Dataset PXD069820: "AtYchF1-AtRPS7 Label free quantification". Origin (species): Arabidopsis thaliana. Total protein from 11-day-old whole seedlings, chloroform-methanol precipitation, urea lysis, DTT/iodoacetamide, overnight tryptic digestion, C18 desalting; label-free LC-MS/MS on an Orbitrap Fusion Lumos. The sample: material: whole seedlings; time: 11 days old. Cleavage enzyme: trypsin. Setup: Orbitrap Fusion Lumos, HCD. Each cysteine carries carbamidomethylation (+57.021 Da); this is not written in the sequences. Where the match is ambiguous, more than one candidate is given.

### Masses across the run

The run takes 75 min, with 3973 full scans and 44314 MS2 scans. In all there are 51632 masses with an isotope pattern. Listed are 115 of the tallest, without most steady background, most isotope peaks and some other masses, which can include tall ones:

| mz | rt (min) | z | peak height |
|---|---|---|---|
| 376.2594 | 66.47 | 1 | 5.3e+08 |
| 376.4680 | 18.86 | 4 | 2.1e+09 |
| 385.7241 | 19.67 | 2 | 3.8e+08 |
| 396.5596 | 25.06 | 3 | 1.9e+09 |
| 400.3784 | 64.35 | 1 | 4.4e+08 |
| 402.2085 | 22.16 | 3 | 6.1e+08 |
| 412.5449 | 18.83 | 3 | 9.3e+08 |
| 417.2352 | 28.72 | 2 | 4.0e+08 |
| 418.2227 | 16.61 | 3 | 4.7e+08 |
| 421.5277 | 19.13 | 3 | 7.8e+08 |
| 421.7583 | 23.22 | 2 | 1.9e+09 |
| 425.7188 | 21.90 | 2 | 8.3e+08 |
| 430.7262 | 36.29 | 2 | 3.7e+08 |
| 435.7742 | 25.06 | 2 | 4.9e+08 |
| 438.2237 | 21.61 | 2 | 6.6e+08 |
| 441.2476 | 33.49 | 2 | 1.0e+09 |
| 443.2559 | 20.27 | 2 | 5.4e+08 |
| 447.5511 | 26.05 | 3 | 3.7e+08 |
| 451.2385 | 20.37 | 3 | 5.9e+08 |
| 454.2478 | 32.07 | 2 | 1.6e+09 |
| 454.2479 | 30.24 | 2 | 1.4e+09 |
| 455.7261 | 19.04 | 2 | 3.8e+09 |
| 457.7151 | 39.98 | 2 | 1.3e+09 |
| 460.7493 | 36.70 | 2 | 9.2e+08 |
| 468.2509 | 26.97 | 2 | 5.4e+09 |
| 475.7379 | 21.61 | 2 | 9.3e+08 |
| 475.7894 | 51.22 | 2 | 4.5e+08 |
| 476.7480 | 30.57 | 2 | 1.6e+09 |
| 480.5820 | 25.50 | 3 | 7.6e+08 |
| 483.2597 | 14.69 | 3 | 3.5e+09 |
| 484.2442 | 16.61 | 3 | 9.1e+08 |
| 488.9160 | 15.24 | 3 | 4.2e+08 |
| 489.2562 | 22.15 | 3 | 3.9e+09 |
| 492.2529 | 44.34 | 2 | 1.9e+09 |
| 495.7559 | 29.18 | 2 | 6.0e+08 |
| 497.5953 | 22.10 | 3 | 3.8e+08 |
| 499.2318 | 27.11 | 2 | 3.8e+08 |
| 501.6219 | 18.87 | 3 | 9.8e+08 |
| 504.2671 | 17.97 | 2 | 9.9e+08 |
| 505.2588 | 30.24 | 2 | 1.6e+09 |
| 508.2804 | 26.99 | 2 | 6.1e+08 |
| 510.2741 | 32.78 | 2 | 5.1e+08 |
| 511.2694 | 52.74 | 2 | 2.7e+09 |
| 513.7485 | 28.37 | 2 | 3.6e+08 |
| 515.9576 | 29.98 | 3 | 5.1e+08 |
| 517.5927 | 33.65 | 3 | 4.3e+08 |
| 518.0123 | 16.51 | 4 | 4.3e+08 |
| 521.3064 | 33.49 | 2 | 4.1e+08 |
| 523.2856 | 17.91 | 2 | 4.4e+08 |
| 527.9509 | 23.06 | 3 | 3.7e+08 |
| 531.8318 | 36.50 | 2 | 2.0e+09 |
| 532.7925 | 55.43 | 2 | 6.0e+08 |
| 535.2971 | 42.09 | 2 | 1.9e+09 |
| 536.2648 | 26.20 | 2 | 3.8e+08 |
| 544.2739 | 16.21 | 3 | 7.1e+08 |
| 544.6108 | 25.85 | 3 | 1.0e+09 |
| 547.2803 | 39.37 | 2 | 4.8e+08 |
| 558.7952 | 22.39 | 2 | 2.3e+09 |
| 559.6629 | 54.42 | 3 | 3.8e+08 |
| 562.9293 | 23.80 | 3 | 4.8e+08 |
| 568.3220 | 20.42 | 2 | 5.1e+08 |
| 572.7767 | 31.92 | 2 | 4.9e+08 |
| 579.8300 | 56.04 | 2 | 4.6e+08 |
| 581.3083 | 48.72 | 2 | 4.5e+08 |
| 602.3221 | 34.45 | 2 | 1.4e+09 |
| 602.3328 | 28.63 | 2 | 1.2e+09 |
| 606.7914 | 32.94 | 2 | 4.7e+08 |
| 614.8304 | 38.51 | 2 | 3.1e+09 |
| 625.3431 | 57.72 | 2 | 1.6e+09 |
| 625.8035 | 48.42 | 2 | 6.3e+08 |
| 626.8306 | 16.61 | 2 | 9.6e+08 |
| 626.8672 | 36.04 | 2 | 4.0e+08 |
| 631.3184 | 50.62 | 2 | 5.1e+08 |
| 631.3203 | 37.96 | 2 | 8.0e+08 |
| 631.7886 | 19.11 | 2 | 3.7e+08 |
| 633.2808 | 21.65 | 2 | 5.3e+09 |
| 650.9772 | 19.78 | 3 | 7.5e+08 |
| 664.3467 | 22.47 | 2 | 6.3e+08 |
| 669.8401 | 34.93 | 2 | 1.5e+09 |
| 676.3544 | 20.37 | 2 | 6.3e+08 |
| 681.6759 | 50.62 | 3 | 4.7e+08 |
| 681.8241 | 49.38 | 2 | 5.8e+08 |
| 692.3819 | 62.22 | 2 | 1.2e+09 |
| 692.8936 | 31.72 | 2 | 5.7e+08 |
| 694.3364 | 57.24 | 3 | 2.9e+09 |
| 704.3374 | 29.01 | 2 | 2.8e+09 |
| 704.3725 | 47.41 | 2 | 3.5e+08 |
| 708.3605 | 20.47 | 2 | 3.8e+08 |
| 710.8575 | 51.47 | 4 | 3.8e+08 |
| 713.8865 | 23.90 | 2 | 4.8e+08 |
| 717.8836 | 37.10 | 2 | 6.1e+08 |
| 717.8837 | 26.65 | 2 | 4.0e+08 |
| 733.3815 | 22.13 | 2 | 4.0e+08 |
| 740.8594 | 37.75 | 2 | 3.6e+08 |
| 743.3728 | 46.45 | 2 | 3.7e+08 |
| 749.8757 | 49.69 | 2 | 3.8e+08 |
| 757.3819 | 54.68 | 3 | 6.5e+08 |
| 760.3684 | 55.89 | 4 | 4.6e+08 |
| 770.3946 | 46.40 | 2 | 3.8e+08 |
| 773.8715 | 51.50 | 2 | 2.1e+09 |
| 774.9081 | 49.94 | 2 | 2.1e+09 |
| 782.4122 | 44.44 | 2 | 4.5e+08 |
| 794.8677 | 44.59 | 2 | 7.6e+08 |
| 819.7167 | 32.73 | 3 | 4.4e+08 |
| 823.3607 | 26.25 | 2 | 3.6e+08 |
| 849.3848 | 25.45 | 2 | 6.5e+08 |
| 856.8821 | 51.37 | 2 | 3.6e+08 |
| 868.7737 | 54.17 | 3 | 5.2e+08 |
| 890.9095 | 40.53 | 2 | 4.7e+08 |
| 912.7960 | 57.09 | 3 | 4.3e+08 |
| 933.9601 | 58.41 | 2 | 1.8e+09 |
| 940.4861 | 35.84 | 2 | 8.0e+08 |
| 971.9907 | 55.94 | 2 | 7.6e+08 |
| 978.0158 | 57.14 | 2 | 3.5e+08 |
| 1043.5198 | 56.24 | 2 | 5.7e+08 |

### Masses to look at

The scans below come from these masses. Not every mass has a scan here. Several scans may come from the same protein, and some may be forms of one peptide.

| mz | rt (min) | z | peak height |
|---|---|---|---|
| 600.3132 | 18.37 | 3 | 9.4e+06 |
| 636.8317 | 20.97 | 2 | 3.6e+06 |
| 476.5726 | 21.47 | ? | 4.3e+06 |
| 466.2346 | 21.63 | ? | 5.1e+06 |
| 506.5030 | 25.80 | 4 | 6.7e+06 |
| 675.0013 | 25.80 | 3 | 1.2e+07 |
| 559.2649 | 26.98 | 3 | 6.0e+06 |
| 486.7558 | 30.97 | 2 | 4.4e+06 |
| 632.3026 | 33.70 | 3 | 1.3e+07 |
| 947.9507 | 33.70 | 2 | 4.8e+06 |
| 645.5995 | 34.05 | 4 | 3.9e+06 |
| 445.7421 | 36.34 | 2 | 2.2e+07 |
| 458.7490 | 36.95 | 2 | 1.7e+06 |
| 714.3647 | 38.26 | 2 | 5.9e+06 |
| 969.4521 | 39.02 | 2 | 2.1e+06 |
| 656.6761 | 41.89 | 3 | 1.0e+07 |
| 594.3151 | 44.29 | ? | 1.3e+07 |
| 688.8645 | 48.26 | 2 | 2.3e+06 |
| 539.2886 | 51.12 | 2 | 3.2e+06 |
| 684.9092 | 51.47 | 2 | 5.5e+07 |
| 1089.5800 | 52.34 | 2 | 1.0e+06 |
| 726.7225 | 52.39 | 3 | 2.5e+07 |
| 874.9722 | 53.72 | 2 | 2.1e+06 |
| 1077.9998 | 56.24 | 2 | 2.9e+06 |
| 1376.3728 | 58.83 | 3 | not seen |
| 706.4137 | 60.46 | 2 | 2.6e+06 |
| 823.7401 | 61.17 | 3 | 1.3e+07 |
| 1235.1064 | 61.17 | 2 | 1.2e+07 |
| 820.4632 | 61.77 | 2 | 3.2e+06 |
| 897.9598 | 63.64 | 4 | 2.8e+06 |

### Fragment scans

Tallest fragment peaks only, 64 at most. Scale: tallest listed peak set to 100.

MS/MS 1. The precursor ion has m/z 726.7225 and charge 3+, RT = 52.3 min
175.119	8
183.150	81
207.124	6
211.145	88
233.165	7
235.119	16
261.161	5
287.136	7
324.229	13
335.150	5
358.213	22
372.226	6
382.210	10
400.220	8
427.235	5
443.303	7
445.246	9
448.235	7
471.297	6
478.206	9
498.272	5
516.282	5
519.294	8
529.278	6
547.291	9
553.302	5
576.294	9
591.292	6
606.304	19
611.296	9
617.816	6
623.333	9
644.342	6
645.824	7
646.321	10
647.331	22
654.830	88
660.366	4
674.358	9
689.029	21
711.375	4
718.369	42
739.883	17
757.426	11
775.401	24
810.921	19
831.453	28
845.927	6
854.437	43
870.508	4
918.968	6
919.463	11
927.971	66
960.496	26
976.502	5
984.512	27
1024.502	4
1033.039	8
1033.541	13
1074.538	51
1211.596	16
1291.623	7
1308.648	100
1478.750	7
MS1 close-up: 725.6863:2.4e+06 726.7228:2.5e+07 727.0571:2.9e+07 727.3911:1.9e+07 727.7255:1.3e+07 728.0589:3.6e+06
Fragment matches: 175.119 y1, 335.150 y2, 448.235 y3, 576.294 y4, 647.331 y5, 718.369 y6, 831.453 y7, 960.496 y8, 1074.538 y9, 1211.596 y10, 606.304 y10++, 1308.648 y11, 654.830 y11++, 711.375 y12++, 1478.750 y13, 739.883 y13++, 775.401 y14++, 810.921 y15++, 854.437 y16++, 927.971 y17++, 984.512 y18++, 1033.039 y19++, 689.029 y19+++, 211.145 b2, 324.229 b3, 471.297 b4, 757.426 b8, 870.508 b9, 674.358 b13++, 1291.623 y11-NH3, 645.824 y11-H2O++, 646.321 y11-NH3++, 845.927 y16-NH3++, 918.968 y17-H2O++, 919.463 y17-NH3++, 183.150 a2, 443.303 a4, 207.124 int(PH-CO), 233.165 int(LF-CO), 235.119 int(PH), 261.161 int(LF), 287.136 int(SAAG), 358.213 int(PLF), 445.246 int(PLFS), 478.206 int(PHNE), 516.282 int(PLFSA), 591.292 int(PHNEI), 1033.541 y19++ M+1
ID: IPLFSAAGLPHNEIAAQICR 99%
Protein: V-type proton ATPase subunit B1 (VHA-B1, P11574) (or a close relative)

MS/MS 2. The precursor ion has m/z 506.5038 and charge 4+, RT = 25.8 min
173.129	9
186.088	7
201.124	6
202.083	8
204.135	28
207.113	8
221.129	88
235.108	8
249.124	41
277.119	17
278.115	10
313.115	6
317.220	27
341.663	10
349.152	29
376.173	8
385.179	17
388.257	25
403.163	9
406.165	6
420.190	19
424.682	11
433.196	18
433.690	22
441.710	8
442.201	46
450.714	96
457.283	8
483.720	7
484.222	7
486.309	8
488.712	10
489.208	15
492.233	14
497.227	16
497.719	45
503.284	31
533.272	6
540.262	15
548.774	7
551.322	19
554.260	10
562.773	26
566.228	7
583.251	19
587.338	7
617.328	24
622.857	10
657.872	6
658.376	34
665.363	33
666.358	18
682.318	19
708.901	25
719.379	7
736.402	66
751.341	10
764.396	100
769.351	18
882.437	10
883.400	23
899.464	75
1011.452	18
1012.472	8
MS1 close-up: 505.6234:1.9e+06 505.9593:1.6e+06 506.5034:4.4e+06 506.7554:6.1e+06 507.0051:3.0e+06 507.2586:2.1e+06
Fragment matches: 204.135 y2, 317.220 y3, 388.257 y4, 551.322 y5, 665.363 y6, 736.402 y7, 899.464 y8, 583.251 b5, 682.318 b6, 341.663 b6++, 769.351 b7, 385.179 b7++, 883.400 b8, 442.201 b8++, 1011.452 b9, 562.773 b10++, 719.379 y7-NH3, 882.437 y8-NH3, 566.228 b5-NH3, 751.341 b7-H2O, 376.173 b7-H2O++, 433.196 b8-H2O++, 433.690 b8-NH3++, 497.227 b9-H2O++, 497.719 b9-NH3++, 554.260 b10-NH3++, 186.088 int(AN), 202.083 int(SN), 207.113 int(YA-CO), 235.108 int(YA), 278.115 int(NY), 349.152 int(YAN), 420.190 int(ANYA)
ID: KDHSDVSNQLYANYAIGK 99%
Protein: V-type proton ATPase subunit B1 (VHA-B1, P11574) (or a close relative)

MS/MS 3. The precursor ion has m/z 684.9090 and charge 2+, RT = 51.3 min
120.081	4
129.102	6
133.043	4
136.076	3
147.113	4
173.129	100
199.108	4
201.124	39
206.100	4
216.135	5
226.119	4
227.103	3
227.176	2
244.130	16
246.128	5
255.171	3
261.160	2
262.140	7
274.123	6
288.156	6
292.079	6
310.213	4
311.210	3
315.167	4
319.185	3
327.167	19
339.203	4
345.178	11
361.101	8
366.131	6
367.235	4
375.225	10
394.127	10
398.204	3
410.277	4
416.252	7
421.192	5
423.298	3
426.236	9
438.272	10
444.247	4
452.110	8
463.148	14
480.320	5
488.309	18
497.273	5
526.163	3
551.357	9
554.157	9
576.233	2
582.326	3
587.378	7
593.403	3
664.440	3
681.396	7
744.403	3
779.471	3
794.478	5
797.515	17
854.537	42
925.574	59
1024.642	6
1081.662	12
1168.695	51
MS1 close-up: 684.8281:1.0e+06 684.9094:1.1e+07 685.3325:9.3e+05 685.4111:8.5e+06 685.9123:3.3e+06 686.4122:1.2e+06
Fragment matches: 147.113 y1, 262.140 y2, 375.225 y3, 488.309 y4, 587.378 y5, 797.515 y7, 854.537 y8, 925.574 y9, 1024.642 y10, 1081.662 y11, 1168.695 y12, 201.124 b2, 288.156 b3, 345.178 b4, 444.247 b5, 129.102 y1-H2O, 244.130 y2-H2O, 327.167 b4-H2O, 426.236 b5-H2O, 497.273 b6-H2O, 173.129 a2, 416.252 a5, 226.119 int(AGP), 227.176 int(IL), 310.213 int(PLV), 315.167 int(SGVA), 339.203 int(AGPL), 367.235 int(GPLV), 423.298 int(PLVI)
ID: TVSGVAGPLVILDK 99%
Protein: V-type proton ATPase subunit B1 (VHA-B1, P11574) (or a close relative)

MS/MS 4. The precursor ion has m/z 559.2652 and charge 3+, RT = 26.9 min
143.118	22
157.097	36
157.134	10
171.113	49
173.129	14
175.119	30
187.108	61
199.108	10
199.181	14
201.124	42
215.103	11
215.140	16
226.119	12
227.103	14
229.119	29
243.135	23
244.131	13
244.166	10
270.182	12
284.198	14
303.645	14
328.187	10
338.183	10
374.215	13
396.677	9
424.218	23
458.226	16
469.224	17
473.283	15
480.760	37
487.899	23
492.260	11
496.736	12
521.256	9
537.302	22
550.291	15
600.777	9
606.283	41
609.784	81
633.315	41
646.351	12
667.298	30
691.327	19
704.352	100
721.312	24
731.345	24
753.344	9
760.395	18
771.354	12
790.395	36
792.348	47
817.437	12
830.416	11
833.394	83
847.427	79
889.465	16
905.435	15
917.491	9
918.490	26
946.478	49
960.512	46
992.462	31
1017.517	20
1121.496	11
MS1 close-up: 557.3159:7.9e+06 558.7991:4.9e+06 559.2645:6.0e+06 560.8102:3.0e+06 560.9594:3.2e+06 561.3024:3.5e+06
Fragment matches: 175.119 y1, 338.183 y2, 469.224 y3, 606.283 y4, 303.645 y4++, 721.312 y5, 792.348 y6, 396.677 y6++, 905.435 y7, 992.462 y8, 496.736 y8++, 609.784 y10++, 667.298 y11++, 731.345 y12++, 487.899 y12+++, 215.103 b2, 458.226 b4, 771.354 b7, 600.777 y10-H2O++, 753.344 b7-H2O, 187.108 a2
ID: DVKDPESIADHMYR 99%
Protein: 5'-deoxynucleotidase (C24_LOCUS8611, A0A5S9X0Z0)
Likely co-fragmented peptide: VALEACVQAR, 2+, precursor 558.80. Ions: 171.113 b2, 284.198 b3, 374.215 y3, 473.283 y4, 633.315 y5, 704.352 y6, 833.394 y7, 946.478 y8, 1017.517 y9

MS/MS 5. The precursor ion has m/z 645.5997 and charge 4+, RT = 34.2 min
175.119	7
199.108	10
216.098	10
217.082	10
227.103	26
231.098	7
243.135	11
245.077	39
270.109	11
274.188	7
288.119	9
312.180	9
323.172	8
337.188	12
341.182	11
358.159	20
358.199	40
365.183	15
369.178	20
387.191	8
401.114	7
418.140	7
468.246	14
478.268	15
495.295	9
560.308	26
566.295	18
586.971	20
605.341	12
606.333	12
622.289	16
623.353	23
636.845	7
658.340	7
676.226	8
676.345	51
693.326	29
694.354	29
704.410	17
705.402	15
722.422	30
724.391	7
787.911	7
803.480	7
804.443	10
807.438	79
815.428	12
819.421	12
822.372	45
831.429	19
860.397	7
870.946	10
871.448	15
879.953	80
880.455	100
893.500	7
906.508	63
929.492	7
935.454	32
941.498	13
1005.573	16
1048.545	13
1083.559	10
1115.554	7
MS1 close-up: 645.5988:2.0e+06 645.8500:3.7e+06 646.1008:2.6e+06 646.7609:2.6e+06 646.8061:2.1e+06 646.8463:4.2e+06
Fragment matches: 676.345 y8, 804.443 y9, 941.498 y10, 787.911 y15++, 831.429 y16++, 879.953 y17++, 586.971 y17+++, 929.492 y18++, 495.295 b5, 623.353 b6, 722.422 b7, 1005.573 b10, 870.946 y17-H2O++, 871.448 y17-NH3++, 365.183 b4-NH3, 478.268 b5-NH3, 605.341 b6-H2O, 606.333 b6-NH3, 704.410 b7-H2O, 705.402 b7-NH3, 803.480 b8-H2O, 880.455 y17++ M+1
ID: QPGVIQVVPSQTYQLHKPGGGGGFK 90%
Protein: Inhibitor I9 domain-containing protein (Q8LAP0)

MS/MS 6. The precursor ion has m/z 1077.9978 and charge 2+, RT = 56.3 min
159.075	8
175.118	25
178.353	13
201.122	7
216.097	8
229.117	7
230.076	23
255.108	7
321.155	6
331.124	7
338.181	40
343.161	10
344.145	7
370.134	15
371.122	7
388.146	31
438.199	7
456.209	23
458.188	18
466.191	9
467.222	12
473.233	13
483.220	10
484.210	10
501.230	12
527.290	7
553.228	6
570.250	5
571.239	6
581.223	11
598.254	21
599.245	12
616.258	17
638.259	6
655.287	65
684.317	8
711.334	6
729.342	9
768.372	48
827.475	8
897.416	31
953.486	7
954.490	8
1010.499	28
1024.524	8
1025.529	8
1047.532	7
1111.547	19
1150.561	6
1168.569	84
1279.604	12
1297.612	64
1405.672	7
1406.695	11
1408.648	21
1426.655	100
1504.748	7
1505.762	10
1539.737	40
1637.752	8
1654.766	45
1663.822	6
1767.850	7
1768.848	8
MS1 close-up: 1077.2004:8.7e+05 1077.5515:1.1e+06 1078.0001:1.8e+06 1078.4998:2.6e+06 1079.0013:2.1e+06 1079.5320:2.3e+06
Fragment matches: 175.118 y1, 338.181 y2, 467.222 y3, 655.287 y5, 768.372 y6, 897.416 y7, 1010.499 y8, 1111.547 y9, 1168.569 y10, 1297.612 y11, 1426.655 y12, 1539.737 y13, 1654.766 y14, 1767.850 y15, 159.075 b2, 388.146 b4, 501.230 b5, 616.258 b6, 729.342 b7, 321.155 y2-NH3, 638.259 y5-NH3, 1150.561 y10-H2O, 1279.604 y11-H2O, 1408.648 y12-H2O, 1637.752 y14-NH3, 255.108 b3-H2O, 370.134 b4-H2O, 371.122 b4-NH3, 483.220 b5-H2O, 484.210 b5-NH3, 711.334 b7-H2O, 473.233 a5, 201.122 int(DL-CO), 216.097 int(TN), 229.117 int(DL), 230.076 int(ND), 331.124 int(TND), 343.161 int(NDL), 344.145 int(DLD), 458.188 int(NDLD), 1768.848 y15 M+1
ID: GTNDLDIEEGTLEIGMEYR 99%
Protein: V-type proton ATPase subunit B1 (VHA-B1, P11574)

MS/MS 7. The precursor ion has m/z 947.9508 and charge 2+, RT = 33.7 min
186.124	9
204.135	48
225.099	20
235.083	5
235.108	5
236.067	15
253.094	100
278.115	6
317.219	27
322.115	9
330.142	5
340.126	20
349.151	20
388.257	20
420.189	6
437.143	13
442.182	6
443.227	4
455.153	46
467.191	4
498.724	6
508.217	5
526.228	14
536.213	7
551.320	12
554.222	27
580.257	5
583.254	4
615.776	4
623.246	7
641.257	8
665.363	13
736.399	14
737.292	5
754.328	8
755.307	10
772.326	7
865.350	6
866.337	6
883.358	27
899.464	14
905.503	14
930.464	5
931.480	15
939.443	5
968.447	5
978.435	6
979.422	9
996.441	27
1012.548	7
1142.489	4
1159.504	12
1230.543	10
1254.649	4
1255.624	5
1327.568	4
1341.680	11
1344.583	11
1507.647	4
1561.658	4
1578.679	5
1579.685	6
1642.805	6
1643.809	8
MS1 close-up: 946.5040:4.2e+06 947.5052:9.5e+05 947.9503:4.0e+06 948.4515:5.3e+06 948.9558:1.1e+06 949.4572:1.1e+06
Against scan 2, this peptide measures about 128.10 Da lighter. The peaks in common include that scan's y2, y3, y4, y5, y6, y7 and y8. Shifted by that mass, divided by the ion's charge: scan 2's b5 to 455.153 (b4 here), b6 to 554.222 (b5 here), b7 to 641.257 (b6 here), b9 to 883.358 (b8 here), b10++ to 498.724 (b9++ here).
Fragment matches: 204.135 y2, 317.219 y3, 388.257 y4, 551.320 y5, 665.363 y6, 736.399 y7, 899.464 y8, 1012.548 y9, 1254.649 y11, 1341.680 y12, 1642.805 y15, 253.094 b2, 340.126 b3, 455.153 b4, 554.222 b5, 641.257 b6, 883.358 b8, 442.182 b8++, 996.441 b9, 498.724 b9++, 1159.504 b10, 580.257 b10++, 1230.543 b11, 615.776 b11++, 1344.583 b12, 1507.647 b13, 754.328 b13++, 1578.679 b14, 186.124 y2-H2O, 235.083 b2-H2O, 322.115 b3-H2O, 437.143 b4-H2O, 536.213 b5-H2O, 623.246 b6-H2O, 737.292 b7-H2O, 865.350 b8-H2O, 866.337 b8-NH3, 978.435 b9-H2O, 979.422 b9-NH3, 1327.568 b12-NH3, 1561.658 b14-NH3, 225.099 a2, 526.228 a5, 968.447 a9, 939.443 prec-NH3++, 235.108 int(YA), 278.115 int(NY), 330.142 int(SNQ), 349.151 int(YAN), 420.189 int(ANYA), 443.227 int(SNQL), 1579.685 b14 M+1, 1643.809 y15 M+1
ID: DHSDVSNQLYANYAIGK 99%
Protein: V-type proton ATPase subunit B1 (VHA-B1, P11574) (or a close relative)

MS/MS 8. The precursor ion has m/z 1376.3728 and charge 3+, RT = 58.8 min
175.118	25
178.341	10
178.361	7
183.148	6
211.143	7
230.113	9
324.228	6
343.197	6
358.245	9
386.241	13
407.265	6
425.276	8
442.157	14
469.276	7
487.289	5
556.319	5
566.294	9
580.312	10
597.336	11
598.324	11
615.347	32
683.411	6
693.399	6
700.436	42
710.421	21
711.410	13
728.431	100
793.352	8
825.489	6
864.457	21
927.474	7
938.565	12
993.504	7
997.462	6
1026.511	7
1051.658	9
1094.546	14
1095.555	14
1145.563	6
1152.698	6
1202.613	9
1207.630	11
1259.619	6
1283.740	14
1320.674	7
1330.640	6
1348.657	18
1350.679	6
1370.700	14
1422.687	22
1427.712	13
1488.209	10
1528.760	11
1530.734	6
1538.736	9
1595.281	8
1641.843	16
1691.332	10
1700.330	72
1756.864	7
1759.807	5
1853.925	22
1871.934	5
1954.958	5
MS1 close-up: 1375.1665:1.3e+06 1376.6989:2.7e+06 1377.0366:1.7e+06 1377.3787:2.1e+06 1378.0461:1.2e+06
Fragment matches: 175.118 y1, 566.294 y4, 864.457 y7, 993.504 y8, 1094.546 y9, 1207.630 y10, 1370.700 y11, 1427.712 y12, 1528.760 y13, 1641.843 y14, 1756.864 y15, 1853.925 y16, 927.474 y16++, 1954.958 y17, 1026.511 y18++, 1145.563 y20++, 1259.619 y22++, 1422.687 y25++, 1488.209 y26++, 1538.736 y27++, 1595.281 y28++, 1700.330 y30++, 386.241 b4, 487.289 b5, 615.347 b6, 728.431 b7, 825.489 b8, 938.565 b9, 1051.658 b10, 1152.698 b11, 1283.740 b12, 1350.679 b25++, 1691.332 y30-H2O++, 469.276 b5-H2O, 597.336 b6-H2O, 598.324 b6-NH3, 710.421 b7-H2O, 711.410 b7-NH3, 358.245 a4, 700.436 a7, 183.148 int(IP-CO), 211.143 int(IP), 230.113 int(TQ), 324.228 int(IPI), 343.197 int(ITQ), 425.276 int(PILT), 442.157 int(PNDD), 556.319 int(PILTM), 1095.555 y9 M+1
ID: KGSITQIPILTMPNDDITHPTPDLTGYITEGQIYIDR 99%
Protein: V-type proton ATPase subunit B1 (VHA-B1, P11574) (or a close relative)

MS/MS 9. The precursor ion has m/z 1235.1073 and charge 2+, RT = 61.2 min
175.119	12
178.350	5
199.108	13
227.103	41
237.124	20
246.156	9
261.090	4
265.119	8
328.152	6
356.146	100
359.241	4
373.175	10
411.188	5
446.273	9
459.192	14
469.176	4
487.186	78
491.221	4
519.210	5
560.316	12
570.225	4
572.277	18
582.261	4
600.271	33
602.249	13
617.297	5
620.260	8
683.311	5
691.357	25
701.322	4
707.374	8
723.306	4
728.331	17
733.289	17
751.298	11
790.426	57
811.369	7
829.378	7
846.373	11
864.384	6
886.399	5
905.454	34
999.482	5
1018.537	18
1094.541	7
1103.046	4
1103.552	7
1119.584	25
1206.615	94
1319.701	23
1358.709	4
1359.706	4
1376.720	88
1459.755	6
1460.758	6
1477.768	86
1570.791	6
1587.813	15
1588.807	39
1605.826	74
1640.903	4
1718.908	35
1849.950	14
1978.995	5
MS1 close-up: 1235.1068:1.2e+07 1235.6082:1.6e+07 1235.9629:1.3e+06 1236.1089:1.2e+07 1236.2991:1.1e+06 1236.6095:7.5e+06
Fragment matches: 175.119 y1, 246.156 y2, 359.241 y3, 446.273 y4, 560.316 y5, 691.357 y6, 790.426 y7, 905.454 y8, 1018.537 y9, 1119.584 y10, 1206.615 y11, 1319.701 y12, 1376.720 y13, 1477.768 y14, 1605.826 y15, 1718.908 y16, 1849.950 y17, 1978.995 y18, 1103.046 y20++, 265.119 b2, 620.260 b5, 751.298 b6, 864.384 b7, 1358.709 y13-H2O, 1359.706 y13-NH3, 1459.755 y14-H2O, 1587.813 y15-H2O, 1588.807 y15-NH3, 1094.541 y20-NH3++, 602.249 b5-H2O, 733.289 b6-H2O, 846.373 b7-H2O, 237.124 a2, 723.306 a6, 199.108 int(PE-CO), 227.103 int(PE), 261.090 int(EM), 356.146 int(PEE), 487.186 int(PEEM), 519.210 int(YPEE), 600.271 int(PEEMI), 728.331 int(PEEMIQ), 1103.552 y20++ M+1, 1460.758 y14-H2O M+1
ID: TYPEEMIQTGISTIDVMNSIAR 99%
Protein: V-type proton ATPase subunit B1 (VHA-B1, P11574) (or a close relative)

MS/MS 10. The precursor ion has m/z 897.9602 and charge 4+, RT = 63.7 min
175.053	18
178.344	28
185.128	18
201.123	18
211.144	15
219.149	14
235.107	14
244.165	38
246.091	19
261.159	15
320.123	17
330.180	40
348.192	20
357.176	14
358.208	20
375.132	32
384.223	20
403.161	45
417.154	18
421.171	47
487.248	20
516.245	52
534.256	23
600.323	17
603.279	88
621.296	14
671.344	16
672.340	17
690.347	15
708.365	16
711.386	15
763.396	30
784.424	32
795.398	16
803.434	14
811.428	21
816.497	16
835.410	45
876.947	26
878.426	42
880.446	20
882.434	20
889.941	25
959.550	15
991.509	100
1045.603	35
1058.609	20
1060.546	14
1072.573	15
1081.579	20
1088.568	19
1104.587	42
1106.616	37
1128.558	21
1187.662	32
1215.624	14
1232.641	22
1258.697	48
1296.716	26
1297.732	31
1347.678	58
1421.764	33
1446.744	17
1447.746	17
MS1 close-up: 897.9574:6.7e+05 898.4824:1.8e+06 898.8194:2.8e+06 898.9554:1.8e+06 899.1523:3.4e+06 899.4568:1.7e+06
Fragment matches: 708.365 y6, 795.398 y7, 882.434 y8, 185.128 b2, 690.347 y6-H2O
ID: IALTTAEYLAYECGKHVLVILTDMSSYADALR picked at isotope +1 60%
Protein: V-type proton ATPase subunit B1 (VHA-B1, P11574) (or a close relative), if the peptide is right

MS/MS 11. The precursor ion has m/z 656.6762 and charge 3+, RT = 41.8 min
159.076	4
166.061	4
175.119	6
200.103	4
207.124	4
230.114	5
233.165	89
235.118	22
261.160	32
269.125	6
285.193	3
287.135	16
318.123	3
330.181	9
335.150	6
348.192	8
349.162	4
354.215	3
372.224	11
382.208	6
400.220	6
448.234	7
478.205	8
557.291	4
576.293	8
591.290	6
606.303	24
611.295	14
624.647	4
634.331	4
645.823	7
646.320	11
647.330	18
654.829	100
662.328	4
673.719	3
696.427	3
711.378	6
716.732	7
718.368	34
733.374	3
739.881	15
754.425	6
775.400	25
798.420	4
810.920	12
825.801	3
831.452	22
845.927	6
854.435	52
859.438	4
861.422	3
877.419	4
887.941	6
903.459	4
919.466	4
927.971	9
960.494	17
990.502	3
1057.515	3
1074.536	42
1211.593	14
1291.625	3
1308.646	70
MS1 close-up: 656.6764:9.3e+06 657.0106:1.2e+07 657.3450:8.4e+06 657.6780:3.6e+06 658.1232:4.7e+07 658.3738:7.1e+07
Against scan 1, this peptide measures about 210.14 Da lighter. Recurring here: scan 1's y10++, y11, y11++, y13++, y14++, y15++, y16++ and y17++. Moved by the same mass: that scan's b4 to 261.160 (b2 here).
Fragment matches: 175.119 y1, 335.150 y2, 448.234 y3, 576.293 y4, 647.330 y5, 718.368 y6, 831.452 y7, 960.494 y8, 1074.536 y9, 1211.593 y10, 606.303 y10++, 1308.646 y11, 654.829 y11++, 739.881 y13++, 775.400 y14++, 810.920 y15++, 854.435 y16++, 927.971 y17++, 261.160 b2, 348.192 b3, 318.123 y2-NH3, 1057.515 y9-NH3, 1291.625 y11-NH3, 645.823 y11-H2O++, 646.320 y11-NH3++, 845.927 y16-NH3++, 330.181 b3-H2O, 233.165 a2, 159.076 int(SA), 200.103 int(AQ), 207.124 int(PH-CO), 230.114 int(SAA), 235.118 int(PH), 287.135 int(SAAG), 349.162 int(PHN), 478.205 int(PHNE), 591.290 int(PHNEI), 662.328 int(PHNEIA)
ID: LFSAAGLPHNEIAAQICR 99%
Protein: V-type proton ATPase subunit B1 (VHA-B1, P11574) (or a close relative)

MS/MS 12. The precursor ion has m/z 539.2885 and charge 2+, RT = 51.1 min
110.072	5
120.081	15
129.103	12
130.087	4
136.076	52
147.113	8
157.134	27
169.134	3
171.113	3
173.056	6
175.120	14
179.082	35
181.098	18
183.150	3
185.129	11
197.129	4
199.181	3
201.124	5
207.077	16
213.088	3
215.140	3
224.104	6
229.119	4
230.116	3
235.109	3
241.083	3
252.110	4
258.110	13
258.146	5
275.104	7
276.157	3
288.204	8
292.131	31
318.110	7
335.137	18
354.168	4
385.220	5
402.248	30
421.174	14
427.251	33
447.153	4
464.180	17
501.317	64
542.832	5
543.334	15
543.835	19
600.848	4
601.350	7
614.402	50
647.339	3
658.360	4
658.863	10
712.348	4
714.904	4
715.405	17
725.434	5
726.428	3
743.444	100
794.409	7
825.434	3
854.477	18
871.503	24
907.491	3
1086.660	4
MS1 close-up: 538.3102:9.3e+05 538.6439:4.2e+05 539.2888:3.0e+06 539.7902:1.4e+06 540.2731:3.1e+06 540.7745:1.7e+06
Fragment matches: 175.120 y1, 288.204 y2, 402.248 y3, 501.317 y4, 614.402 y5, 743.444 y6, 871.503 y7, 207.077 b1, 335.137 b2, 464.180 b3, 385.220 y3-NH3, 725.434 y6-H2O, 854.477 y7-NH3, 427.251 y7-H2O++, 318.110 b2-NH3, 447.153 b3-NH3, 179.082 a1, 230.116 int(QE-CO), 258.110 int(QE), 136.076 Imm-Y
ID: (+43.01)-YQEIVNIR 85%
Protein: V-type proton ATPase subunit B1 (VHA-B1, P11574) (or a close relative)

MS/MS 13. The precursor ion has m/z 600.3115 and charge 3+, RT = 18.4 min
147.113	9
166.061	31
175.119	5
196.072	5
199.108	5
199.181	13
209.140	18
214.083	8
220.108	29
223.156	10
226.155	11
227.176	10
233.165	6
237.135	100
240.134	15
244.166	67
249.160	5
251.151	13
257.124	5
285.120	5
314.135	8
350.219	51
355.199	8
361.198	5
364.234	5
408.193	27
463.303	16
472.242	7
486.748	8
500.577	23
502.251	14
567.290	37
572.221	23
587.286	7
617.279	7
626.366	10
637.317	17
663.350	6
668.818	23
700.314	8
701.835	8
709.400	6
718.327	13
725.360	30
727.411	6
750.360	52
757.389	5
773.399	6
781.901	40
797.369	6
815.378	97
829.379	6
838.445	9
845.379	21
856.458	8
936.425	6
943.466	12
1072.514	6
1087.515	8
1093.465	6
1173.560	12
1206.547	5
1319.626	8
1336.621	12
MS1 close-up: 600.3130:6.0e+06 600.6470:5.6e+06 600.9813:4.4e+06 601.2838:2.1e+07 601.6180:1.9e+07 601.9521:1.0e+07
Fragment matches: 147.113 y1, 244.166 y2, 502.251 y4, 617.279 y5, 718.327 y6, 815.378 y7, 408.193 y7++, 943.466 y8, 472.242 y8++, 1072.514 y9, 1173.560 y10, 587.286 y10++, 1336.621 y11, 668.818 y11++, 725.360 y12++, 781.901 y13++, 567.290 y14+++, 237.135 b2, 350.219 b3, 463.303 b4, 626.366 b5, 727.411 b6, 856.458 b7, 226.155 y2-H2O, 355.199 y3-H2O, 700.314 y6-H2O, 797.369 y7-H2O, 709.400 b6-H2O, 838.445 b7-H2O, 209.140 a2, 199.108 int(PT), 199.181 int(II-CO), 223.156 int(HI-CO), 227.176 int(II), 251.151 int(HI), 314.135 int(PTD), 364.234 int(HII), 572.221 int(PTDEE)
ID: VHIIYTEKPTDEEPK 99%
Protein: Inhibitor I9 domain-containing protein (Q8LAP0)

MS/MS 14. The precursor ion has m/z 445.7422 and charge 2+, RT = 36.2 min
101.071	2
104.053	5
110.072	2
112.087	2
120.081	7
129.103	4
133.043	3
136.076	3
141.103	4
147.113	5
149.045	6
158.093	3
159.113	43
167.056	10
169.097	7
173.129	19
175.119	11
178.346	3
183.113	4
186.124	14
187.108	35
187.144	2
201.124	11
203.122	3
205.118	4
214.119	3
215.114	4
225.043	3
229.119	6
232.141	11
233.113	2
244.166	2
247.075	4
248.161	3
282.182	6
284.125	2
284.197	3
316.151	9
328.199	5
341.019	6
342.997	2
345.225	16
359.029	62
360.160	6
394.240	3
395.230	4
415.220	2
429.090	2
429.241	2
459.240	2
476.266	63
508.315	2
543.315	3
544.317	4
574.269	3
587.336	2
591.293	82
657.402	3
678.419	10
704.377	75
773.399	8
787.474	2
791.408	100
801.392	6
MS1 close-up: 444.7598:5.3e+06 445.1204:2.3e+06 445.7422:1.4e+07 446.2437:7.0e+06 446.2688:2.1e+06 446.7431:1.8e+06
Fragment matches: 175.119 y1, 232.141 y2, 345.225 y3, 476.266 y4, 591.293 y5, 704.377 y6, 791.408 y7, 187.108 b2, 415.220 b4, 158.093 y1-NH3, 215.114 y2-NH3, 328.199 y3-NH3, 459.240 y4-NH3, 574.269 y5-NH3, 773.399 y7-H2O, 169.097 b2-H2O, 282.182 b3-H2O, 159.113 a2, 173.129 int(SL-CO), 183.113 int(SL-H2O), 201.124 int(SL), 229.119 int(LD), 247.075 int(DM), 316.151 int(SLD), 360.160 int(LDM), 104.053 Imm-M, 112.087 Imm-R-NH3
ID: VSLDMLGR 99%
Protein: V-type proton ATPase subunit B1 (VHA-B1, P11574) (or a close relative)

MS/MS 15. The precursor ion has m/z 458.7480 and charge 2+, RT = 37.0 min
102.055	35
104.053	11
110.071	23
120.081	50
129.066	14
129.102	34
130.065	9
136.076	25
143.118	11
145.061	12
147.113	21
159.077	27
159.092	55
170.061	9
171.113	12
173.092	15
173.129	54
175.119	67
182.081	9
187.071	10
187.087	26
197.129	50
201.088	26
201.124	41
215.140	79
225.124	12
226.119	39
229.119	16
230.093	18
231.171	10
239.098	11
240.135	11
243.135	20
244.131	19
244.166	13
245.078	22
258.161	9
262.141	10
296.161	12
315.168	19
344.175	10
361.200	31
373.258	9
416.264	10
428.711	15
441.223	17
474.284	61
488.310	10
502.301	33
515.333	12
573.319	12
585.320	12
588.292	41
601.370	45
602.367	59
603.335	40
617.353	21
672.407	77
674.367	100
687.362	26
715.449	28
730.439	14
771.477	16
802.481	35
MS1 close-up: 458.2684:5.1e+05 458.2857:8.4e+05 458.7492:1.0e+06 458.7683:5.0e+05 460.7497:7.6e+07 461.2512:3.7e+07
Fragment matches: 175.119 y1, 361.200 y2, 474.284 y3, 674.367 y5, 243.135 b2, 344.175 y2-NH3, 585.320 y4-H2O, 225.124 b2-H2O, 296.161 b3-H2O, 102.055 a1, 215.140 a2, 159.092 Imm-W
ID: EIAELWR 98%
Protein: 5'-deoxynucleotidase (C24_LOCUS8611, A0A5S9X0Z0)

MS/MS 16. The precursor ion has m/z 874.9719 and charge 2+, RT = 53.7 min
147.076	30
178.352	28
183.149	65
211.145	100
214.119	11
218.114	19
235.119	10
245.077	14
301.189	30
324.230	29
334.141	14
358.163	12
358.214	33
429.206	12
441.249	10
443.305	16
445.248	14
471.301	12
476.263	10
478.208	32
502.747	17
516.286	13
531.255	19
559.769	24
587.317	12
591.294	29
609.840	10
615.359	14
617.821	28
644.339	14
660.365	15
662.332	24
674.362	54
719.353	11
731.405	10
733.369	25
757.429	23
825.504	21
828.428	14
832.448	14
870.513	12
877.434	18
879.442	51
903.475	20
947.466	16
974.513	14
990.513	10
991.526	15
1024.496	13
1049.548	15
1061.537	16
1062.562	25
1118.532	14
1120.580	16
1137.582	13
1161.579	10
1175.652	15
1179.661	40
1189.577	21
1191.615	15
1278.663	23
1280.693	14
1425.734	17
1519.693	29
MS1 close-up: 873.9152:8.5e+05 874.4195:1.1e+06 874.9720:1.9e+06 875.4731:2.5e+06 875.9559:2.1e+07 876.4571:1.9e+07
Relative to scan 1, this peptide measures about 429.22 Da lighter. Shared peaks include scan 1's b2, b3, b4, b8, b9 and b13++. Moved by the same mass: scan 1's y4 to 147.076 (y1 here), y5 to 218.114 (y2 here), y11 to 879.442 (y8 here), y13 to 1049.548 (y10 here).
Fragment matches: 147.076 y1, 218.114 y2, 879.442 y8, 1049.548 y10, 1120.580 y11, 1191.615 y12, 1278.663 y13, 1425.734 y14, 211.145 b2, 324.230 b3, 471.301 b4, 757.429 b8, 870.513 b9, 609.840 b12++, 674.362 b13++, 974.513 y9-H2O, 587.317 y12-H2O++, 183.149 a2, 443.305 a4, 358.214 int(PLF), 445.248 int(PLFS), 478.208 int(PHNE), 516.286 int(PLFSA), 591.294 int(PHNEI), 662.332 int(PHNEIA)
ID: IPLFSAAGLPHNEIAAQ 99%
Protein: V-type proton ATPase subunit B1 (VHA-B1, P11574) (or a close relative)

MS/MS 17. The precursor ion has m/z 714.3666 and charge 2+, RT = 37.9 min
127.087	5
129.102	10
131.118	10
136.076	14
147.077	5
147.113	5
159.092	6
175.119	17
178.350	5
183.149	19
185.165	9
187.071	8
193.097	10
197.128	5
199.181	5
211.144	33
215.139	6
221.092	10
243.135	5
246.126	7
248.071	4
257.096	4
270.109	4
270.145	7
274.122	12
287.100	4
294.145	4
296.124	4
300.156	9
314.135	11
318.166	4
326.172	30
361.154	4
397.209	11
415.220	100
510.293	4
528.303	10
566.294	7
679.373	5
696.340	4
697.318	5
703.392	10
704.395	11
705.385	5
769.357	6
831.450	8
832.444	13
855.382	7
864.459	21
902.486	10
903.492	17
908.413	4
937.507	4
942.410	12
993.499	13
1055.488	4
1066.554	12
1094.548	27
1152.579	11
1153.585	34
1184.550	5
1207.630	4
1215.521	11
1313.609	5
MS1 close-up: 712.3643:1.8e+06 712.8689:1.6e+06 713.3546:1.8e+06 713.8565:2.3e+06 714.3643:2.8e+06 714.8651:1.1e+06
Relative to scan 8, the neutral mass is about 2699.38 Da lighter. Shared peaks include that scan's y1, y4, y7, y8, y9 and y10.
Fragment matches: 175.119 y1, 566.294 y4, 679.373 y5, 864.459 y7, 993.499 y8, 1094.548 y9, 1207.630 y10, 221.092 b2, 193.097 a2, 136.076 Imm-Y
ID: GYITEGQIYIDR 90%
Protein: V-type proton ATPase subunit B1 (VHA-B1, P11574) (or a close relative)

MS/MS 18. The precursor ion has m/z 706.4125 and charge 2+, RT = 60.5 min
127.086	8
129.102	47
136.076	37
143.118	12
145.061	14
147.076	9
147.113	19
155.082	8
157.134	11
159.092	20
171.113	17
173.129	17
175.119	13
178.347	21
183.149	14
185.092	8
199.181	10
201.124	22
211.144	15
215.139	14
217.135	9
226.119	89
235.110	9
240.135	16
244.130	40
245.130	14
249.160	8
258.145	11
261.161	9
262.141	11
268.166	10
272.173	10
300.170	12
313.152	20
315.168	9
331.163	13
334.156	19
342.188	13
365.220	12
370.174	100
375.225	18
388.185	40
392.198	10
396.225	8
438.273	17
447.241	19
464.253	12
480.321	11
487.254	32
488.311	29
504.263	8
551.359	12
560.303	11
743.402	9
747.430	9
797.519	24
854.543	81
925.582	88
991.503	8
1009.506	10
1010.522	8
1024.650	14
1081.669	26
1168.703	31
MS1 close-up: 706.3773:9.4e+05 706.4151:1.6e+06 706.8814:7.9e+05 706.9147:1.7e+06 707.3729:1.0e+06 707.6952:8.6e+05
Against scan 3, the neutral mass is about 43.01 Da heavier. The peaks in common include that scan's y3, y4, y7, y8, y9, y10, y11 and y12. Moved by the same mass: that scan's b2 to 244.130, b3 to 331.163, b4 to 388.185, b5 to 487.254.
Fragment matches: 147.113 y1, 262.141 y2, 375.225 y3, 488.311 y4, 797.519 y7, 854.543 y8, 925.582 y9, 1024.650 y10, 1081.669 y11, 1168.703 y12, 145.061 b1, 244.130 b2, 331.163 b3, 388.185 b4, 487.254 b5, 129.102 y1-H2O, 226.119 b2-H2O, 313.152 b3-H2O, 370.174 b4-H2O, 127.086 int(GP-CO), 143.118 int(VA-CO), 155.082 int(GP), 171.113 int(VA), 183.149 int(PL-CO), 211.144 int(PL), 268.166 int(GPL), 315.168 int(SGVA)
ID: (+43.01)-TVSGVAGPLVILDK 90%
Protein: V-type proton ATPase subunit B1 (VHA-B1, P11574) (or a close relative)

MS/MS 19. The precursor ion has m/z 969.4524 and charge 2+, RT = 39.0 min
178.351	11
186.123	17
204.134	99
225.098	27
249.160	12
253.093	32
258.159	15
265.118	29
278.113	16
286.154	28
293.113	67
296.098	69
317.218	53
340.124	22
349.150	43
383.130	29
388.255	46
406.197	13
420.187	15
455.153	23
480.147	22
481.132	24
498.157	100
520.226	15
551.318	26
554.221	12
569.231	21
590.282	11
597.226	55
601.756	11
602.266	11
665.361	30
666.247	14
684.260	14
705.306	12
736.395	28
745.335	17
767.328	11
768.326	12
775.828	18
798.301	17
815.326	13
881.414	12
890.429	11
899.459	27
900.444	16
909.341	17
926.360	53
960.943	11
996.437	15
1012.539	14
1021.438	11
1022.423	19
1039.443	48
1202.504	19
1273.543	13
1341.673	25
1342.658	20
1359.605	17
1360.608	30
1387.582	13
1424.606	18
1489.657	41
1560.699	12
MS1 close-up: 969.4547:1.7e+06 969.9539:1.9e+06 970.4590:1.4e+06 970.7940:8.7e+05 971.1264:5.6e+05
Compared with scan 7, this peptide measures about 43.00 Da heavier. Shared peaks include scan 7's y3, y4, y5, y6, y7, y8, y9 and y12. Moved by the same mass: scan 7's b2 to 296.098, b3 to 383.130, b4 to 498.157, b5 to 597.226, b6 to 684.260.
Fragment matches: 204.134 y2, 317.218 y3, 388.255 y4, 551.318 y5, 665.361 y6, 736.395 y7, 899.459 y8, 1012.539 y9, 1341.673 y12, 890.429 y16++, 296.098 b2, 383.130 b3, 498.157 b4, 597.226 b5, 684.260 b6, 798.301 b7, 926.360 b8, 1039.443 b9, 520.226 b9++, 1202.504 b10, 601.756 b10++, 1273.543 b11, 1387.582 b12, 775.828 b13++, 186.123 y2-H2O, 480.147 b4-H2O, 666.247 b6-H2O, 1021.438 b9-H2O, 1022.423 b9-NH3, 569.231 a5, 960.943 prec-NH3++, 225.098 int(HS), 278.113 int(NY), 340.124 int(HSD), 349.150 int(YAN), 420.187 int(ANYA)
ID: (+43.01)-DHSDVSNQLYANYAIGK 80%
Protein: V-type proton ATPase subunit B1 (VHA-B1, P11574) (or a close relative), if the peptide is right

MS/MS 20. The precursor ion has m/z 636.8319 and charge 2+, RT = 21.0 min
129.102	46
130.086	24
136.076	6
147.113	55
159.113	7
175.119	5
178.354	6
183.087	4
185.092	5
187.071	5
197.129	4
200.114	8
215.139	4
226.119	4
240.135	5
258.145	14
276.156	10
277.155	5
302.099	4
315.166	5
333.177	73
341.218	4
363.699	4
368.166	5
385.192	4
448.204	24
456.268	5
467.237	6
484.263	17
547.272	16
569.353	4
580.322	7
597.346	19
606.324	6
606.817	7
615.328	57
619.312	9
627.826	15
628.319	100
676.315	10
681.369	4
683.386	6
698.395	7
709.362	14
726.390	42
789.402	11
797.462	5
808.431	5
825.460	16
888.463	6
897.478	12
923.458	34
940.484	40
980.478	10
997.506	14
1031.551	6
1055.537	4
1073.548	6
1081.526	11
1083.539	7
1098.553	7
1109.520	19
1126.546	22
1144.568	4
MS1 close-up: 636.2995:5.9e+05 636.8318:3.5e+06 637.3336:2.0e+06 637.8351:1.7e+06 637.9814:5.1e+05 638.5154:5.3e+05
Fragment matches: 147.113 y1, 276.156 y2, 333.177 y3, 448.204 y4, 547.272 y5, 676.315 y6, 789.402 y7, 888.463 y8, 1073.548 y10, 200.114 b1, 385.192 b3, 484.263 b4, 597.346 b5, 726.390 b6, 363.699 b6++, 825.460 b7, 940.484 b8, 997.506 b9, 1126.546 b10, 129.102 y1-H2O, 130.086 y1-NH3, 258.145 y2-H2O, 315.166 y3-H2O, 1055.537 y10-H2O, 368.166 b3-NH3, 467.237 b4-NH3, 580.322 b5-NH3, 709.362 b6-NH3, 808.431 b7-NH3, 923.458 b8-NH3, 980.478 b9-NH3, 1109.520 b10-NH3, 456.268 a4, 569.353 a5, 698.395 a6, 797.462 a7, 1098.553 a10, 627.826 prec-H2O++, 628.319 prec-NH3++, 187.071 int(GE), 302.099 int(DGE), 341.218 int(QVL)
ID: (+43.01)-RGQVLEVDGEK 90%
Protein: V-type proton ATPase subunit B1 (VHA-B1, P11574) (or a close relative)

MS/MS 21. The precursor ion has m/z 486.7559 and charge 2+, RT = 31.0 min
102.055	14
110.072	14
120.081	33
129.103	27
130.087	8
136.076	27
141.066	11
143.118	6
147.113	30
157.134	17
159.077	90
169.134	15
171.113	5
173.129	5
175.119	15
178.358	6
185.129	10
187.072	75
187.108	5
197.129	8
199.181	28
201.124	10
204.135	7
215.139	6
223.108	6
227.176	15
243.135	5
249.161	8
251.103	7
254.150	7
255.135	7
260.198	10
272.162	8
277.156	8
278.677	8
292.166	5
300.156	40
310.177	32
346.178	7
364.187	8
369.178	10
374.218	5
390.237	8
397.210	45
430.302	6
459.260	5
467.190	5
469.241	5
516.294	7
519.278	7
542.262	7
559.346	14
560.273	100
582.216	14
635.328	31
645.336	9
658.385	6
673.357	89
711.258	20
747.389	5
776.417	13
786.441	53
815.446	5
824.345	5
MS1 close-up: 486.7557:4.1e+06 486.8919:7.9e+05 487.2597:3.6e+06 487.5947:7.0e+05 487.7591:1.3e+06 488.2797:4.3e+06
Fragment matches: 147.113 y1, 310.177 y2, 397.210 y3, 560.273 y4, 673.357 y5, 786.441 y6, 187.072 b2, 300.156 b3, 129.103 y1-H2O, 130.087 y1-NH3, 292.166 y2-H2O, 542.262 y4-H2O, 159.077 a2, 272.162 a3, 157.134 int(AL-CO), 185.129 int(AL), 199.181 int(LI-CO), 223.108 int(YS-CO), 227.176 int(LI), 249.161 int(IY-CO), 251.103 int(YS), 277.156 int(IY), 346.178 int(IYS-H2O), 364.187 int(IYS), 390.237 int(LIY), 136.076 Imm-Y
ID: DALIYSYK 99%
Protein: Inhibitor I9 domain-containing protein (Q8LAP0)

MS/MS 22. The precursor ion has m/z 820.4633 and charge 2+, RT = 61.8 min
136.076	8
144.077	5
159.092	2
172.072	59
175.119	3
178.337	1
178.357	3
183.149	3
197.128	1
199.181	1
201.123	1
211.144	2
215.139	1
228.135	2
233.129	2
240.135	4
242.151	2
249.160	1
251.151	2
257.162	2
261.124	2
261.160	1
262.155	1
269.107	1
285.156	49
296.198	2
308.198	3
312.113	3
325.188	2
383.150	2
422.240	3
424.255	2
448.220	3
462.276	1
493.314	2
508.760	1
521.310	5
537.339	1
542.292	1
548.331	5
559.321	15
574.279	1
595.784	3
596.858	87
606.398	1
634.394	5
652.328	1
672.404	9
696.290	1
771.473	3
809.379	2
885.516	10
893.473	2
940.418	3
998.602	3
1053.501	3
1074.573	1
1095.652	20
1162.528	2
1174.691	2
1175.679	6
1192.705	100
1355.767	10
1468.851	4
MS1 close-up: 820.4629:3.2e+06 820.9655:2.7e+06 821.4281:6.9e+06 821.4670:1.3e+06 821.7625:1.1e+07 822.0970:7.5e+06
Fragment matches: 175.119 y1, 262.155 y2, 559.321 y5, 672.404 y6, 771.473 y7, 885.516 y8, 998.602 y9, 1095.652 y10, 548.331 y10++, 1192.705 y11, 596.858 y11++, 1355.767 y12, 1468.851 y13, 172.072 b1, 285.156 b2, 448.220 b3, 542.292 y5-NH3, 1174.691 y11-H2O, 1175.679 y11-NH3, 144.077 a1, 257.162 a2, 183.149 int(PI-CO), 201.123 int(SL), 211.144 int(PI), 228.135 int(IN), 233.129 int(YP-CO), 261.124 int(YP), 308.198 int(PPI), 325.188 int(PIN), 422.240 int(PPIN), 424.255 int(PINV), 521.310 int(PPINV), 537.339 int(PINVL), 634.394 int(PPINVL), 136.076 Imm-Y
ID: (+43.01)-QIYPPINVLPSLSR 90%
Protein: V-type proton ATPase subunit B1 (VHA-B1, P11574) (or a close relative)

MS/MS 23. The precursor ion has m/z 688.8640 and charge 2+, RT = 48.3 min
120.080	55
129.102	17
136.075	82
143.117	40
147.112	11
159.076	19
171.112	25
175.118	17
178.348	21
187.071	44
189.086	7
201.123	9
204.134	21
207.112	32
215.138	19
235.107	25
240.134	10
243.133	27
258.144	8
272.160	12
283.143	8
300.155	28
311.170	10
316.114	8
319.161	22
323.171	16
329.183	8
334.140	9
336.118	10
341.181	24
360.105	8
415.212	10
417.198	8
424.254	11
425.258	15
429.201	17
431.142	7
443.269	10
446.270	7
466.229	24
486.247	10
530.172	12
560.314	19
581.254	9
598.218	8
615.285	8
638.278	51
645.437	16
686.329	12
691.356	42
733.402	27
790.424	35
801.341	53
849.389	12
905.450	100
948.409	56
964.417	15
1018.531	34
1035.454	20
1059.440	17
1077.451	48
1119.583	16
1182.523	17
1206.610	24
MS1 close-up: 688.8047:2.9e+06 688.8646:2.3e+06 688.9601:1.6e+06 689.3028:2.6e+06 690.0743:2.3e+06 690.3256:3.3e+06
Against scan 9, this peptide measures about 1092.49 Da lighter. Recurring here: scan 9's y4, y5, y6, y7, y8, y9, y10 and y11.
Fragment matches: 175.118 y1, 446.270 y4, 560.314 y5, 691.356 y6, 790.424 y7, 905.450 y8, 1018.531 y9, 1119.583 y10, 1206.610 y11, 171.112 b2, 258.144 b3, 240.134 b3-H2O, 341.181 b4-H2O, 143.117 a2, 272.160 int(SIA), 417.198 int(STID)
ID: GISTIDVMNSIAR 99%
Protein: V-type proton ATPase subunit B1 (VHA-B1, P11574) (or a close relative)

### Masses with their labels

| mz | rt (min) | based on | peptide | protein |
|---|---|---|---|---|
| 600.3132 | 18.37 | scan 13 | VHIIYTEKPTDEEPK | Inhibitor I9 domain-containing protein (Q8LAP0) |
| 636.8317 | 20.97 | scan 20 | (+43.01)-RGQVLEVDGEK | VHA-B1 (or a close relative) |
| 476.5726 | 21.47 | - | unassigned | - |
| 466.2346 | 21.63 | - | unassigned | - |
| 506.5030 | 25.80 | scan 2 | KDHSDVSNQLYANYAIGK | VHA-B1 (or a close relative) |
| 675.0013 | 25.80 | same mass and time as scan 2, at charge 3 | KDHSDVSNQLYANYAIGK | VHA-B1 (or a close relative) |
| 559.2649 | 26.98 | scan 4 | DVKDPESIADHMYR | 5'-deoxynucleotidase (A0A5S9X0Z0) |
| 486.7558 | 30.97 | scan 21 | DALIYSYK | Inhibitor I9 domain-containing protein (Q8LAP0) |
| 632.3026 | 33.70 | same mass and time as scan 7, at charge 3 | DHSDVSNQLYANYAIGK | VHA-B1 (or a close relative) |
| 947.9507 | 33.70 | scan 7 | DHSDVSNQLYANYAIGK | VHA-B1 (or a close relative) |
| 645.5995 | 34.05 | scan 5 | QPGVIQVVPSQTYQLHKPGGGGGFK | Inhibitor I9 domain-containing protein (Q8LAP0) |
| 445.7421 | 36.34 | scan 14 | VSLDMLGR | VHA-B1 (or a close relative) |
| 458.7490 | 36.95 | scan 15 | EIAELWR | 5'-deoxynucleotidase (A0A5S9X0Z0) |
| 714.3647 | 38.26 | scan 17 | GYITEGQIYIDR | VHA-B1 (or a close relative) |
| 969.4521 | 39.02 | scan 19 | (+43.01)-DHSDVSNQLYANYAIGK (uncertain) | VHA-B1 (or a close relative), if the peptide is right |
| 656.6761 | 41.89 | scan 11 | LFSAAGLPHNEIAAQICR | VHA-B1 (or a close relative) |
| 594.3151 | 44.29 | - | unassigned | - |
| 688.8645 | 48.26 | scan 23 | GISTIDVMNSIAR | VHA-B1 (or a close relative) |
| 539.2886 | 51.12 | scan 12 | (+43.01)-YQEIVNIR | VHA-B1 (or a close relative) |
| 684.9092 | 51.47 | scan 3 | TVSGVAGPLVILDK | VHA-B1 (or a close relative) |
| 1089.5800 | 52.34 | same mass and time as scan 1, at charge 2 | IPLFSAAGLPHNEIAAQICR | VHA-B1 (or a close relative) |
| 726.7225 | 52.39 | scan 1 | IPLFSAAGLPHNEIAAQICR | VHA-B1 (or a close relative) |
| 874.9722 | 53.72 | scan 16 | IPLFSAAGLPHNEIAAQ | VHA-B1 (or a close relative) |
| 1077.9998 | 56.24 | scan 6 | GTNDLDIEEGTLEIGMEYR | VHA-B1 |
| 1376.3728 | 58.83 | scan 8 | KGSITQIPILTMPNDDITHPTPDLTGYITEGQIYIDR | VHA-B1 (or a close relative) |
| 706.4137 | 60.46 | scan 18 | (+43.01)-TVSGVAGPLVILDK | VHA-B1 (or a close relative) |
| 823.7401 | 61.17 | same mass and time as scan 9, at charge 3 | TYPEEMIQTGISTIDVMNSIAR | VHA-B1 (or a close relative) |
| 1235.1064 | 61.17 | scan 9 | TYPEEMIQTGISTIDVMNSIAR | VHA-B1 (or a close relative) |
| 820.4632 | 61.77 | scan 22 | (+43.01)-QIYPPINVLPSLSR | VHA-B1 (or a close relative) |
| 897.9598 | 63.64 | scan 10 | IALTTAEYLAYECGKHVLVILTDMSSYADALR picked at isotope +1 (uncertain) | VHA-B1 (or a close relative), if the peptide is right |

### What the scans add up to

- Scans 1, 2, 3, 6, 7, 8, 9, 11, 12, 14, 16, 17, 18, 20, 22 and 23: 15 peptides of V-type proton ATPase subunit B1 (VHA-B1, P11574). These scans cover residues 2-34, 40-47, 55-65, 95-102, 136-157, 161-180, 321-357, 363-376 and 389-406 of its 486 residues. 14 of the peptides could also come from a close relative. Scans 10 and 19 may belong here too.
- Scans 4 and 15: 2 peptides of 5'-deoxynucleotidase (C24_LOCUS8611, A0A5S9X0Z0). These scans cover residues 102-115 and 185-191 of its 258 residues.
- Scans 5, 13 and 21: 3 peptides of Inhibitor I9 domain-containing protein (Q8LAP0). These scans cover residues 51-65, 84-91 and 112-136 of its 138 residues.